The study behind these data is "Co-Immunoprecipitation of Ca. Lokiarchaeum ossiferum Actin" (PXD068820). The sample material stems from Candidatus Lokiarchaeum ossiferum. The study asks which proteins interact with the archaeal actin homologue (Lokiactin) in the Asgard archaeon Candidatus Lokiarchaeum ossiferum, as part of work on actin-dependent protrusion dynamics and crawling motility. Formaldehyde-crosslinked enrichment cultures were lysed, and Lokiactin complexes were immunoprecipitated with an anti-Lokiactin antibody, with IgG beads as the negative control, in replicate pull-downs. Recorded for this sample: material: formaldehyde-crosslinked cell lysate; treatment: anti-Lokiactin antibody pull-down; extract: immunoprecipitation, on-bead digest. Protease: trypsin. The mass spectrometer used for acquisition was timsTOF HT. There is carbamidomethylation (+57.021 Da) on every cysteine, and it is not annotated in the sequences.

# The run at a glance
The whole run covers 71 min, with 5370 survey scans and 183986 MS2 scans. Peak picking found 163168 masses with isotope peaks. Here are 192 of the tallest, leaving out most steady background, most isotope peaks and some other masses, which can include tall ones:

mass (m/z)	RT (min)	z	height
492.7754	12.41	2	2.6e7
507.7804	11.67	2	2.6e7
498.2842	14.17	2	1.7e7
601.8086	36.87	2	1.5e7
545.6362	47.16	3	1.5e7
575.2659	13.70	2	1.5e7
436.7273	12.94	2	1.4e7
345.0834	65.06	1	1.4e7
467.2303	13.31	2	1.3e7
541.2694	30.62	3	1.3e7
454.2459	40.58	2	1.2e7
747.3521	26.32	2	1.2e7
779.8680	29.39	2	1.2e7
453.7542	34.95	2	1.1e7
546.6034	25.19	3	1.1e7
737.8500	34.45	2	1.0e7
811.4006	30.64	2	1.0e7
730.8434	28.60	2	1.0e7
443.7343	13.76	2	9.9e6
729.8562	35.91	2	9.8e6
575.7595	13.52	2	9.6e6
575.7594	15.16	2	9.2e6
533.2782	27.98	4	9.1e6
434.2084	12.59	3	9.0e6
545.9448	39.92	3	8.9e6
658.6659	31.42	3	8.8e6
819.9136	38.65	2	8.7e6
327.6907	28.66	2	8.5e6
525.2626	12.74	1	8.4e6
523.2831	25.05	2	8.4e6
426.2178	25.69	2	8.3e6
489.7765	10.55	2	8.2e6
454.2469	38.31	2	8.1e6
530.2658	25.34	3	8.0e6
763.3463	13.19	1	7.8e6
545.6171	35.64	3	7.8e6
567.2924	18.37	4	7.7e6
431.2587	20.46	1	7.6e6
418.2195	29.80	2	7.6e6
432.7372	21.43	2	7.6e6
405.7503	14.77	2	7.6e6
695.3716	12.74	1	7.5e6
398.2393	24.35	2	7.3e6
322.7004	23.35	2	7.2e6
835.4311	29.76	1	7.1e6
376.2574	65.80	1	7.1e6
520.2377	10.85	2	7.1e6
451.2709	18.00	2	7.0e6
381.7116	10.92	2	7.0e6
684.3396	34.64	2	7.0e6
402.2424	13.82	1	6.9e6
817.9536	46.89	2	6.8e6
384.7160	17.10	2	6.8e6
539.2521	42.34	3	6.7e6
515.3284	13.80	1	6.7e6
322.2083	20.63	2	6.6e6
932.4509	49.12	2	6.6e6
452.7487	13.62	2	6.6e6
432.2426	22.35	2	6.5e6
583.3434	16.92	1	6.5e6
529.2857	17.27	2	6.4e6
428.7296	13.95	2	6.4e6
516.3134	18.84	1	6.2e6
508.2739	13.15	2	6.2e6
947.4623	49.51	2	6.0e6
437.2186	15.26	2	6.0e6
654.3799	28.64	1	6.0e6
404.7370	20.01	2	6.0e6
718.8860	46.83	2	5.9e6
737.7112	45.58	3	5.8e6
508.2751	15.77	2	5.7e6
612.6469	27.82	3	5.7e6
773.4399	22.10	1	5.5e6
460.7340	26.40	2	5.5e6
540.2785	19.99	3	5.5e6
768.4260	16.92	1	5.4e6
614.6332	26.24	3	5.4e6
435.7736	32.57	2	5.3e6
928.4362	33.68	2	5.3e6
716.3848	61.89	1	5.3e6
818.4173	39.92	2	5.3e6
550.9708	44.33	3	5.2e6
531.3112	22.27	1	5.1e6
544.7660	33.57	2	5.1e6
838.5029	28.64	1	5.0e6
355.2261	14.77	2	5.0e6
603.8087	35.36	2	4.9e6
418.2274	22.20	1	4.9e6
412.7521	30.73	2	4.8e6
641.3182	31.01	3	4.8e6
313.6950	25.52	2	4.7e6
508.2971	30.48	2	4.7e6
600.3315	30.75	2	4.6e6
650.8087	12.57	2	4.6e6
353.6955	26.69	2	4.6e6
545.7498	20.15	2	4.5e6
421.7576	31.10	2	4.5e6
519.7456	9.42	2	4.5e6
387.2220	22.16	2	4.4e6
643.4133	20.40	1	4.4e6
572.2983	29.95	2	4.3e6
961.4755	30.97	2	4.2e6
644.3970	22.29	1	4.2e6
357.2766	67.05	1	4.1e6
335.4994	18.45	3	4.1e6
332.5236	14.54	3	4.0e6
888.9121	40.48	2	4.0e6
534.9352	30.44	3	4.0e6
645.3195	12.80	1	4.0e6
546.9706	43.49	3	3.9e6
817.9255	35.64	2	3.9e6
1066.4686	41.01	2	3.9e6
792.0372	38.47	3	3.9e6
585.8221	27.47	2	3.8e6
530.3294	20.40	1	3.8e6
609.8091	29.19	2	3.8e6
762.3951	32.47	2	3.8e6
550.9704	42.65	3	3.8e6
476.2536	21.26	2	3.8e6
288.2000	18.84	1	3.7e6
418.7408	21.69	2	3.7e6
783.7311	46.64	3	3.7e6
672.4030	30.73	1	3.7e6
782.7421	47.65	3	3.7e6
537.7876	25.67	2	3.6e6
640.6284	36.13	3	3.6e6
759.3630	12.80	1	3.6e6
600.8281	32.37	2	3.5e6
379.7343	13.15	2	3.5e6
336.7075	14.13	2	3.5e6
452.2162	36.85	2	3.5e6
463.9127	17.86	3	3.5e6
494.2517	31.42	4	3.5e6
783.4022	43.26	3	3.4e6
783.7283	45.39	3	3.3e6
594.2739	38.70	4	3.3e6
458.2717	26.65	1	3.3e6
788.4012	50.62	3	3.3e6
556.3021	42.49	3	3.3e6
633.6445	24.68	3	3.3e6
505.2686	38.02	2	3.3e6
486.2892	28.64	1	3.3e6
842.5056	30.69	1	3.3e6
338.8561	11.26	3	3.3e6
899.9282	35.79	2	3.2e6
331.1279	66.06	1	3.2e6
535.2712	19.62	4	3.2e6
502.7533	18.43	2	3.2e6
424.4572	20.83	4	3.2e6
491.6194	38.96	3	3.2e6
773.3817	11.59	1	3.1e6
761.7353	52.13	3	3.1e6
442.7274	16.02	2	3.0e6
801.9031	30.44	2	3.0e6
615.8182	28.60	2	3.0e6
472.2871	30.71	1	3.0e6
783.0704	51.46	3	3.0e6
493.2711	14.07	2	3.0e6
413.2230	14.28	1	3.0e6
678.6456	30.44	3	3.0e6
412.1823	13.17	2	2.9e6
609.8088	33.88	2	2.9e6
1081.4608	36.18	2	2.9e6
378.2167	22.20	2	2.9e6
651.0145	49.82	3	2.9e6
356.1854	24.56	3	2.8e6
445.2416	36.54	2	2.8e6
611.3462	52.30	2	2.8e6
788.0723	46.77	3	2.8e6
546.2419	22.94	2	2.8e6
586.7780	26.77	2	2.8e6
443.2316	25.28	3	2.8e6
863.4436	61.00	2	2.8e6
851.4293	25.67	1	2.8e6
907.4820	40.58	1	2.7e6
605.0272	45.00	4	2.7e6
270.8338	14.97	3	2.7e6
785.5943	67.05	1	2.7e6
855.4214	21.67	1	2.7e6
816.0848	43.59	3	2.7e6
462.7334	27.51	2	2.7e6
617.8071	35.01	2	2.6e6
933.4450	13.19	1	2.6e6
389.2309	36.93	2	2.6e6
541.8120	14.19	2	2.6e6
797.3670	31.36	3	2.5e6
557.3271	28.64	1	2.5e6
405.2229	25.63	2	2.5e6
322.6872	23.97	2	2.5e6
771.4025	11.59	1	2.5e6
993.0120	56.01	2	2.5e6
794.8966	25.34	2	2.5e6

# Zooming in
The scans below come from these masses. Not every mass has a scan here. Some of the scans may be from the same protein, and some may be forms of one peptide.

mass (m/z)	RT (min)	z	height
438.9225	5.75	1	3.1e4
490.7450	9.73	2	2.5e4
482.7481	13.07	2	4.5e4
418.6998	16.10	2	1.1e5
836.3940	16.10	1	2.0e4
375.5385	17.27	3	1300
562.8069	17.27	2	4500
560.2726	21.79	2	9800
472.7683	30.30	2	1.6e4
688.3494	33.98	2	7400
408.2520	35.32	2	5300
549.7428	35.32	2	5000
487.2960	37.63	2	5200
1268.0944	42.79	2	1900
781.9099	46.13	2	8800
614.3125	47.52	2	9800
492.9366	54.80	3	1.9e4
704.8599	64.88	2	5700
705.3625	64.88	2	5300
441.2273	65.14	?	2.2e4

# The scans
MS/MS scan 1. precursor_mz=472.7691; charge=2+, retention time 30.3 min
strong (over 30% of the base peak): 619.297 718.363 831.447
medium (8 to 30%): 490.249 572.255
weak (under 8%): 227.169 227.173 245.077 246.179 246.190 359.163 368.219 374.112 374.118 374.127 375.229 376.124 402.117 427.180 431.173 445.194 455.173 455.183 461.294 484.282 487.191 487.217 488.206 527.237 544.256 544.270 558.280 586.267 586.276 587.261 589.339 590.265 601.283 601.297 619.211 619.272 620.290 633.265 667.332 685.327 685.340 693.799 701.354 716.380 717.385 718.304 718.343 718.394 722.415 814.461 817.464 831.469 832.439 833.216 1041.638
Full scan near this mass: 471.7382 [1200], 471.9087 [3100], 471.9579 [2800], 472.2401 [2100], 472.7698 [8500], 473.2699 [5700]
Peptide: ILVEDEVK (confidence 0.99)
Ion assignments: b2+ = 227.173; internal ED = 245.077; y2+ = 246.179; internal EDE = 374.118; y3+ = 375.229; y4+ = 490.249; y5-H2O+ = 601.283; y5+ = 619.297; y6+ = 718.363; y7+ = 831.447

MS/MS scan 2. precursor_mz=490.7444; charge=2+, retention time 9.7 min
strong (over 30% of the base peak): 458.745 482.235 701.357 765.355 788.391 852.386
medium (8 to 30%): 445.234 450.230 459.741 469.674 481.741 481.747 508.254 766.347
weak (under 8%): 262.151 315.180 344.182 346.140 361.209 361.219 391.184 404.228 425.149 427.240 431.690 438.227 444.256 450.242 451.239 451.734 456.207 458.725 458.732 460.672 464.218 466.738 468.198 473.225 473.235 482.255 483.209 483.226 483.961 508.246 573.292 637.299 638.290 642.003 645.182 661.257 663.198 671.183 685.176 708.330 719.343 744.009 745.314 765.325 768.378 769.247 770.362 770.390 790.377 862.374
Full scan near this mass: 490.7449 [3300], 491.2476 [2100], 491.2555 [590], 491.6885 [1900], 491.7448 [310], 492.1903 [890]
Peptide: KSGAEM(+15.99)VSR (confidence 0.99)
Ion assignments: y2+ = 262.151; y3+ = 361.219; y4-CH4SO+ = 444.256; b5-NH3+ = 456.207; p-CH4SO++ = 458.745; b5+ = 473.235; p-H2O++ = 481.741; p-NH3++ = 482.235; y4+ = 508.254; y5+ = 637.299; y7-CH4SO+ = 701.357; y6+ = 708.330; b7+ = 719.343; y7+ = 765.355; y8-CH4SO+ = 788.391; y8+ = 852.386

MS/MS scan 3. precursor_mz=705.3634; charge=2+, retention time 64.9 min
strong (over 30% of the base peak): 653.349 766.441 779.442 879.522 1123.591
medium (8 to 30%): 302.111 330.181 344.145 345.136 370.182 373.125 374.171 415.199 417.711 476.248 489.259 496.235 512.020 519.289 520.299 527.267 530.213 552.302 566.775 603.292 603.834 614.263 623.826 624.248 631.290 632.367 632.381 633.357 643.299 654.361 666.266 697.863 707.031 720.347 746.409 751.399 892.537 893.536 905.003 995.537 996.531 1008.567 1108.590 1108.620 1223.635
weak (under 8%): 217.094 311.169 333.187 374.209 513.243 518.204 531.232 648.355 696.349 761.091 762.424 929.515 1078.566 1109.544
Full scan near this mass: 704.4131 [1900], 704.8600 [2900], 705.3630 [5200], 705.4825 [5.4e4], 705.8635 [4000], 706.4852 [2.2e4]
Peptide: DAVDELITYLEK as its M+1 isotope (confidence 0.99)
Ion assignments: internal VDE = 344.145; b5+ = 530.213; y4+ = 552.302; b6+ = 643.299; y5+ = 653.349; p-NH3++ = 696.349; y6+ = 766.441; y7+ = 879.522; y8+ = 1008.567; y9+ = 1123.591

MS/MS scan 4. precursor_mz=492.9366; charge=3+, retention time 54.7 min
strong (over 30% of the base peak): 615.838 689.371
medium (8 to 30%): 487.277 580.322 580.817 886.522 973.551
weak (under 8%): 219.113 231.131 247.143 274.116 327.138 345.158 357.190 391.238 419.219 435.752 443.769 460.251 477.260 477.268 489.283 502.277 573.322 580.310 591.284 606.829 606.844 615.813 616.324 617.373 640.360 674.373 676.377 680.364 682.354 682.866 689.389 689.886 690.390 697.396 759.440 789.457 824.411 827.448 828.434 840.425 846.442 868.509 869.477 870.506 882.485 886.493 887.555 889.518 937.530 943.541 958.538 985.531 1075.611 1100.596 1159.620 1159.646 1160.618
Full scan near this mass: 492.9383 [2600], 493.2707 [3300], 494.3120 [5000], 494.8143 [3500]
Peptide: VFAWSPIRELMK (confidence 0.99)
Ion assignments: internal FA = 219.113; b2+ = 247.143; internal WS = 274.116; internal AWS = 345.158; y3+ = 391.238; y7++ = 443.769; y8++ = 487.277; y4-H2O+ = 502.277; y9++ = 580.322; b5+ = 591.284; y10-H2O++ = 606.829; y10++ = 615.838; y5+ = 676.377; y11-H2O++ = 680.364; y11++ = 689.371; y6+ = 789.457; y7-H2O+ = 868.509; y7-NH3+ = 869.477; y7+ = 886.522; y8+ = 973.551; y9+ = 1159.620; y9+ isotope = 1160.618

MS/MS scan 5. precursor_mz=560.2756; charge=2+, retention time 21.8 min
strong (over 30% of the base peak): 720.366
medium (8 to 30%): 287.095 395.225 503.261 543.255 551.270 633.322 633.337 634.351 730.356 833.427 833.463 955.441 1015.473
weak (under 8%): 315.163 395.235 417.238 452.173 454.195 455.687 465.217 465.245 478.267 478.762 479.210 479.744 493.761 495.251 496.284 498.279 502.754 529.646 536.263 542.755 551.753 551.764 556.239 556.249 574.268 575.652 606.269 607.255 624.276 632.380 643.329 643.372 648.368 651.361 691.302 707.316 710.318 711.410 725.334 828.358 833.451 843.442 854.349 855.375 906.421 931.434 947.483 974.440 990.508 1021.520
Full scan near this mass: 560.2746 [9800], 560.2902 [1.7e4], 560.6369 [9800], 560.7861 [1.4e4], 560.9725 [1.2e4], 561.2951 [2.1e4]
Peptide: DGNISHTFTK (confidence 0.99)
Ion assignments: b3+ = 287.095; y3+ = 395.225; y8-H2O++ = 465.245; y4-H2O+ = 478.267; y9-H2O++ = 493.761; y4+ = 496.284; y9++ = 502.754; p-H2O++ = 551.270; p-NH3++ = 551.764; b6-H2O+ = 606.269; b6-NH3+ = 607.255; b6+ = 624.276; y5+ = 633.337; b7-H2O+ = 707.316; y6+ = 720.366; b7+ = 725.334; y7+ = 833.451; b8-NH3+ = 855.375; y8+ = 947.483; b9-H2O+ = 955.441

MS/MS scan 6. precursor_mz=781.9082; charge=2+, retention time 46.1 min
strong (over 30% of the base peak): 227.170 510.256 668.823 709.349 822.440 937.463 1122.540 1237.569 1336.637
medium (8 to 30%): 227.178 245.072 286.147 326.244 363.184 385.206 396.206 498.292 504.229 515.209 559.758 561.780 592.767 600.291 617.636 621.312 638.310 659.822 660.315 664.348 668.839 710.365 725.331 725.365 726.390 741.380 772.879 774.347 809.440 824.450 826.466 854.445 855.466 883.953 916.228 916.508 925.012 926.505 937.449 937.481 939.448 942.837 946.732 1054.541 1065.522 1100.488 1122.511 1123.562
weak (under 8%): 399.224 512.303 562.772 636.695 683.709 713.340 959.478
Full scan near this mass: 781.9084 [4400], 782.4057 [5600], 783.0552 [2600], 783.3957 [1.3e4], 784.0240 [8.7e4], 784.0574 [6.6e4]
Peptide: IIVDGQDIAQFTDK (confidence 0.99)
Ion assignments: b2+ = 227.178; b3+ = 326.244; y3+ = 363.184; internal IVDG = 385.206; b5+ = 498.292; y4+ = 510.256; y10++ = 561.780; y5+ = 638.310; y12-H2O++ = 659.822; y12-NH3++ = 660.315; y12++ = 668.823; y6+ = 709.349; y13++ = 725.365; b7+ = 741.380; y7+ = 822.440; y8+ = 937.463; y9+ = 1065.522; y10+ = 1122.540; y11+ = 1237.569; y12+ = 1336.637

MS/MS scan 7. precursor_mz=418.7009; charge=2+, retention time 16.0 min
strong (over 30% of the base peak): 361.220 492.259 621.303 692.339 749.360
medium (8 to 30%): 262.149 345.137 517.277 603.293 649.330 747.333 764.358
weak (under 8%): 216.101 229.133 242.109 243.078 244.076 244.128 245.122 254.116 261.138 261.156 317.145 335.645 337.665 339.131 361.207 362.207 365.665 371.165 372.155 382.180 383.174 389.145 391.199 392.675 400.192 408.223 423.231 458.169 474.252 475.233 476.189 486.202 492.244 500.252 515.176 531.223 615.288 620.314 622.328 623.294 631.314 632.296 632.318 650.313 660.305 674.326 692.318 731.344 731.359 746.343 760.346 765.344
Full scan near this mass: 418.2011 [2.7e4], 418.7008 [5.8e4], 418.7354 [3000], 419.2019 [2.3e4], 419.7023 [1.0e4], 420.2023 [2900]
Peptide: SGAEMVSR (confidence 0.99)
Ion assignments: b3+ = 216.101; y2-NH3+ = 245.122; y2+ = 262.149; a4+ = 317.145; y6-H2O++ = 337.665; b4+ = 345.137; y3+ = 361.220; b5-H2O+ = 458.169; y4-H2O+ = 474.252; y4-NH3+ = 475.233; y4+ = 492.259; y5-H2O+ = 603.293; y5+ = 621.303; y6-H2O+ = 674.326; y6+ = 692.339; y7-H2O+ = 731.344; y7+ = 749.360

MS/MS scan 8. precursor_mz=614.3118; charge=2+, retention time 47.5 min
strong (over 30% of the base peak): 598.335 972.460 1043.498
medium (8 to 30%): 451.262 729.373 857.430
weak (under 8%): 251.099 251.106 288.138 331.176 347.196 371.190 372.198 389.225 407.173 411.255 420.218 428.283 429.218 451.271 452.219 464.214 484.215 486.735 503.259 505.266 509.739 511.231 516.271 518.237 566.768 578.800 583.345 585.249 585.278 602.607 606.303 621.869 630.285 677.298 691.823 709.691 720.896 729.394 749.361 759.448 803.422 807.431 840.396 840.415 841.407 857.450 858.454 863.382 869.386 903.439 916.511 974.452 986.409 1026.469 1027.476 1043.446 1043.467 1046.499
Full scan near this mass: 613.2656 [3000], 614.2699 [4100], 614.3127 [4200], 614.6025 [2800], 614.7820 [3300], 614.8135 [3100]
Peptide: AIADQMFYIR (confidence 0.99)
Ion assignments: b4+ = 371.190; internal QMF = 407.173; y6++ = 429.218; y3+ = 451.262; y7++ = 486.735; y9++ = 578.800; y4+ = 598.335; b6+ = 630.285; y5+ = 729.373; y6-NH3+ = 840.415; y6+ = 857.430; y7+ = 972.460; y8-NH3+ = 1026.469; y8+ = 1043.498

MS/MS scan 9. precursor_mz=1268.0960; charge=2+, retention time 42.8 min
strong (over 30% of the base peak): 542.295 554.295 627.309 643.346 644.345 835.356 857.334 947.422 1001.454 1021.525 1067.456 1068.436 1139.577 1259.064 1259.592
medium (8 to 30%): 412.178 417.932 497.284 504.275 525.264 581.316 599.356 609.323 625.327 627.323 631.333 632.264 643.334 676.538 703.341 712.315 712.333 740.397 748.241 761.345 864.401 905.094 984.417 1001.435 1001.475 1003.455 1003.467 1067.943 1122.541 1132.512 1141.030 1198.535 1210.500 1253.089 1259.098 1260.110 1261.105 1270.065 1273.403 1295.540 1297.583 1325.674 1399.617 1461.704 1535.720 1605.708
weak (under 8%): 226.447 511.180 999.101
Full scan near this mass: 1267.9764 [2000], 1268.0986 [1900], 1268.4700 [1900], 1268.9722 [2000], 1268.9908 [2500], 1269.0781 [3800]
Peptide: QQATLTPGDVQTYMPSNPDETNK (confidence 0.90)
Ion assignments: b4-NH3+ = 412.178; b5-NH3+ = 525.264; b5+ = 542.295; b6-H2O+ = 625.327; b6+ = 643.346; b7+ = 740.397; y9-NH3+ = 984.417; y9+ = 1001.454; b11-NH3+ = 1122.541; y10+ = 1132.512; b11+ = 1139.577; p-H2O++ = 1259.098; p-NH3++ = 1259.592; y11+ = 1295.540; y14-H2O+ = 1605.708

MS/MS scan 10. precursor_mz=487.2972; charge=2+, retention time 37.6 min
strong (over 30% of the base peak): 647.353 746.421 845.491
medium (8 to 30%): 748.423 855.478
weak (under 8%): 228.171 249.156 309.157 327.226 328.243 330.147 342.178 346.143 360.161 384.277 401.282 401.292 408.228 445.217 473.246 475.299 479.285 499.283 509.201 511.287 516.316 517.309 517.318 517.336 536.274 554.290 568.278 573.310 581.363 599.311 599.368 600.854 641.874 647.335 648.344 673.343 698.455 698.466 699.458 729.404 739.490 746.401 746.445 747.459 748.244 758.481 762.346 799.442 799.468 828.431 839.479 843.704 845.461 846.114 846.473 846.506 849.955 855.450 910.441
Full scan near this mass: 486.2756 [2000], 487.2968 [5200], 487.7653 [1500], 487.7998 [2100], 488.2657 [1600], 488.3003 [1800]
Peptide: KVVMDLLR (confidence 0.99)
Ion assignments: b2+ = 228.171; internal VMD = 346.143; internal MDL = 360.161; y3+ = 401.282; internal MDLL = 473.246; y4-NH3+ = 499.283; y4+ = 516.316; b5+ = 573.310; y5+ = 647.353; y6-NH3+ = 729.404; y6+ = 746.421; b7+ = 799.468; y7+ = 845.491

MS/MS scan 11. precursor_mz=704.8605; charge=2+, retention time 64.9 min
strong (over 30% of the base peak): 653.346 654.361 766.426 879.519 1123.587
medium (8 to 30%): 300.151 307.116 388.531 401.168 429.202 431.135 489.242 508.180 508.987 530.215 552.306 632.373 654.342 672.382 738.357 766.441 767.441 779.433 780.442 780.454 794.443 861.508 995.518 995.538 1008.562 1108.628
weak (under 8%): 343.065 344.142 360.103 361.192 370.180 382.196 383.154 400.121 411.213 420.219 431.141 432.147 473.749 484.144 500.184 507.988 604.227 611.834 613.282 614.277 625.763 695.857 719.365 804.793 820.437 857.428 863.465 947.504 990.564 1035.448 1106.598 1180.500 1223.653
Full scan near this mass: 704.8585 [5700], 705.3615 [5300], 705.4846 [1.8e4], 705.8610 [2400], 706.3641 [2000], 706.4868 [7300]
Peptide: DAVDELITYLEK (confidence 0.99)
Ion assignments: b4-H2O+ = 383.154; b4+ = 401.168; b5+ = 530.215; y4+ = 552.306; y10++ = 611.834; y5+ = 653.346; p-H2O++ = 695.857; b7-H2O+ = 738.357; y6+ = 766.441; b8+ = 857.428; y7-H2O+ = 861.508; y7+ = 879.519; y8-H2O+ = 990.564; y8+ = 1008.562; y9+ = 1123.587

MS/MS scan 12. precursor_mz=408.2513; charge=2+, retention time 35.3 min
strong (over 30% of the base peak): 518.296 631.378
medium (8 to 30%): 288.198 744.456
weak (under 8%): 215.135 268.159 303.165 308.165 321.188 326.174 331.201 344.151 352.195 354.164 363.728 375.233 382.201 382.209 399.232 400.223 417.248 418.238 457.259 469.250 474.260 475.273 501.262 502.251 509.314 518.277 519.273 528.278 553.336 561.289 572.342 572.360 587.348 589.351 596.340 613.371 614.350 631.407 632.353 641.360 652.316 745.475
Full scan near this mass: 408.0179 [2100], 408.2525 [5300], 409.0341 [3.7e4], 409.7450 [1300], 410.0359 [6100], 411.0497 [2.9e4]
Peptide: AILTELR (confidence 0.98)
Ion assignments: y2+ = 288.198; y6-H2O++ = 363.728; y3-H2O+ = 399.232; y3-NH3+ = 400.223; y3+ = 417.248; y4-NH3+ = 501.262; y4+ = 518.296; y5-H2O+ = 613.371; y5-NH3+ = 614.350; y5+ = 631.378; y6+ = 744.456

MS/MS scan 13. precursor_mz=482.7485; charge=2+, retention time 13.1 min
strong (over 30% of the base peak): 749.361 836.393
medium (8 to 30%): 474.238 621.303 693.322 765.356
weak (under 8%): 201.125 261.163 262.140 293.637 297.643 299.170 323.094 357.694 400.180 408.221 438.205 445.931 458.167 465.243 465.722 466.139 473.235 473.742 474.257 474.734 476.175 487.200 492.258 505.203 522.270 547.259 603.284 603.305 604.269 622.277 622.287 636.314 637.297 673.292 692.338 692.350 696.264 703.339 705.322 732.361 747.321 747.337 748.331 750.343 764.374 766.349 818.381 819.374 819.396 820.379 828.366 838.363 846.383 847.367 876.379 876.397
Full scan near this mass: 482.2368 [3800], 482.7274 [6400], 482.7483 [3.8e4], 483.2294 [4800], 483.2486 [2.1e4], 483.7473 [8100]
Compared with scan 2, the neutral mass is about 15.99 Da lighter. The peaks in common include scan 2's b5+. Shifted by that mass: that scan's b7+ to 703.339, y4+ to 492.258, y5+ to 621.303, y6+ to 692.338, y7+ to 749.361.
Peptide: KSGAEMVSR (confidence 0.99)
Ion assignments: b6-H2O++ = 293.637; b5+ = 473.235; p-H2O++ = 473.742; p-NH3++ = 474.238; y4+ = 492.258; y5-H2O+ = 603.284; b6+ = 604.269; y5+ = 621.303; y6+ = 692.338; b7+ = 703.339; y7+ = 749.361; y8-H2O+ = 818.381; y8-NH3+ = 819.374; y8+ = 836.393

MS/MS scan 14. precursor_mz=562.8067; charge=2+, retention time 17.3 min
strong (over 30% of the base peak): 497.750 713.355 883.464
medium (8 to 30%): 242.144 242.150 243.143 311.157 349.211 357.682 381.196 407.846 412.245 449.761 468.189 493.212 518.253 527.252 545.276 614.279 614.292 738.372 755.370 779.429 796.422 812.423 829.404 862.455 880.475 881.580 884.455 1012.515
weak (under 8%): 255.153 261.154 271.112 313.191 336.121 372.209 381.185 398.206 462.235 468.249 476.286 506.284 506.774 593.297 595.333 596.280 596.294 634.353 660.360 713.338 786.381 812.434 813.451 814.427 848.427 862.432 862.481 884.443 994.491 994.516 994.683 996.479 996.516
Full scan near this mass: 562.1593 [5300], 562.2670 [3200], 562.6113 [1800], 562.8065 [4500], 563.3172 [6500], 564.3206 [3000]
Peptide: IQAVVSEHNK (confidence 0.99)
Ion assignments: b2+ = 242.150; y2-H2O+ = 243.143; y2+ = 261.154; b3+ = 313.191; y3-NH3+ = 381.185; y7-NH3++ = 398.206; y9-NH3++ = 497.750; y4+ = 527.252; y5-H2O+ = 596.280; y5+ = 614.292; y6+ = 713.355; y7+ = 812.423; y8+ = 883.464; y9-NH3+ = 994.491

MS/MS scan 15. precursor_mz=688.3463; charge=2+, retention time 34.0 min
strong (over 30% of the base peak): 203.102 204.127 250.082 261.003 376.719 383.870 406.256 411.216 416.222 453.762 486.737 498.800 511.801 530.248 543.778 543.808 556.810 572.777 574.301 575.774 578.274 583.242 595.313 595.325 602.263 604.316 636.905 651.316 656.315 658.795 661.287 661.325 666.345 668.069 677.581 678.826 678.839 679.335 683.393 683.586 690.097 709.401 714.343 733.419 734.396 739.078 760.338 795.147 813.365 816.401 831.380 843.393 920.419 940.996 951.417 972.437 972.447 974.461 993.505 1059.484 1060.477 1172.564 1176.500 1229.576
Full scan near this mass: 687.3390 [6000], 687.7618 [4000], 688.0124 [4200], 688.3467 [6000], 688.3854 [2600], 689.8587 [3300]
Peptide: WREELEESLGK (confidence 0.99)
Ion assignments: b8++ = 530.248; b9-NH3++ = 578.274; y10++ = 595.313; p-H2O++ = 679.335; b5+ = 714.343; b6+ = 843.393; b7+ = 972.447; b8+ = 1059.484; b9+ = 1172.564; b10+ = 1229.576

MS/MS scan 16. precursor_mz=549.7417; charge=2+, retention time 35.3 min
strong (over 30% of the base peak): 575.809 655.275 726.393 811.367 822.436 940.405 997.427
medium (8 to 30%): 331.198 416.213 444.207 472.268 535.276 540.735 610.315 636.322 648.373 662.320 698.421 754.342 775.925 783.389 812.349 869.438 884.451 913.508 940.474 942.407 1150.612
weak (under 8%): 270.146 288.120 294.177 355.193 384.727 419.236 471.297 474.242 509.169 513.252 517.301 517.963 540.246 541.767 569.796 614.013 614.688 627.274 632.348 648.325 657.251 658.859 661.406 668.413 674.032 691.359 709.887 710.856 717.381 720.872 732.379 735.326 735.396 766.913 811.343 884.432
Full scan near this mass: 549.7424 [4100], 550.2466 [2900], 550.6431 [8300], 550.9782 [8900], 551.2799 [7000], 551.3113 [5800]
Peptide: TGEGVDDMFK (confidence 0.99)
Ion assignments: b3+ = 288.120; y2+ = 294.177; a5+ = 416.213; b5+ = 444.207; internal DDMF = 509.169; y4+ = 540.246; p-H2O++ = 540.735; y5+ = 655.275; y6+ = 754.342; y7+ = 811.367; y8+ = 940.405; y9+ = 997.427

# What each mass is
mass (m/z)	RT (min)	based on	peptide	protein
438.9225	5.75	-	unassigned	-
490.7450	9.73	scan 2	KSGAEM(+15.99)VSR	Archaeal histone A (A0ABY6HTI7)
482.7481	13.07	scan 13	KSGAEMVSR	Archaeal histone A (A0ABY6HTI7)
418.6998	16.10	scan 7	SGAEMVSR	Archaeal histone A (A0ABY6HTI7)
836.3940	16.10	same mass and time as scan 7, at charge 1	SGAEMVSR	Archaeal histone A (A0ABY6HTI7)
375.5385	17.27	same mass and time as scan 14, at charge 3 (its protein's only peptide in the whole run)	IQAVVSEHNK	DUF106 domain-containing protein (A0ABY6HVY6) (rests on one peptide)
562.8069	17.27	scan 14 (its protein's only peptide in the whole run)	IQAVVSEHNK	DUF106 domain-containing protein (A0ABY6HVY6) (rests on one peptide)
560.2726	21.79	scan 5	DGNISHTFTK	Vitamin B12 import ATP-binding protein BtuD (A0ABY6HPL8)
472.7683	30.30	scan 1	ILVEDEVK	GTP-binding protein (A0ABY6HQG9)
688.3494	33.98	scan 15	WREELEESLGK	GTP-binding protein (A0ABY6HQG9)
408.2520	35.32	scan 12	AILTELR	Vitamin B12 import ATP-binding protein BtuD (A0ABY6HPL8)
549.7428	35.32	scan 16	TGEGVDDMFK	GTP-binding protein (A0ABY6HQG9)
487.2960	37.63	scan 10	KVVMDLLR	Vitamin B12 import ATP-binding protein BtuD (A0ABY6HPL8)
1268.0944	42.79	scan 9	QQATLTPGDVQTYMPSNPDETNK	Vitamin B12 import ATP-binding protein BtuD (A0ABY6HPL8)
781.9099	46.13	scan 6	IIVDGQDIAQFTDK	Vitamin B12 import ATP-binding protein BtuD (A0ABY6HPL8)
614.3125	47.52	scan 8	AIADQMFYIR	Vitamin B12 import ATP-binding protein BtuD (A0ABY6HPL8)
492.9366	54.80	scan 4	VFAWSPIRELMK	Archaeal histone A (A0ABY6HTI7)
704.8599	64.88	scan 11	DAVDELITYLEK	Archaeal histone A (A0ABY6HTI7)
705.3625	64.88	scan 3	DAVDELITYLEK as its M+1 isotope	Archaeal histone A (A0ABY6HTI7)
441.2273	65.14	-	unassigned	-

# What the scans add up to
- Scans 1, 15 and 16: 3 peptides of GTP-binding protein (NEF87_002033, A0ABY6HQG9). These scans cover residues 50-57, 245-255 and 294-303 of its 317 residues.
- Scans 2, 3, 4, 7, 11 and 13: 4 peptides of Archaeal histone A (NEF87_003109, A0ABY6HTI7). These scans cover residues 3-35 of its 69 residues.
- Scans 5, 6, 8, 9, 10 and 12: 6 peptides of Vitamin B12 import ATP-binding protein BtuD (NEF87_001750, A0ABY6HPL8). These scans cover residues 68-81, 184-191, 213-232 and 239-268 of its 288 residues.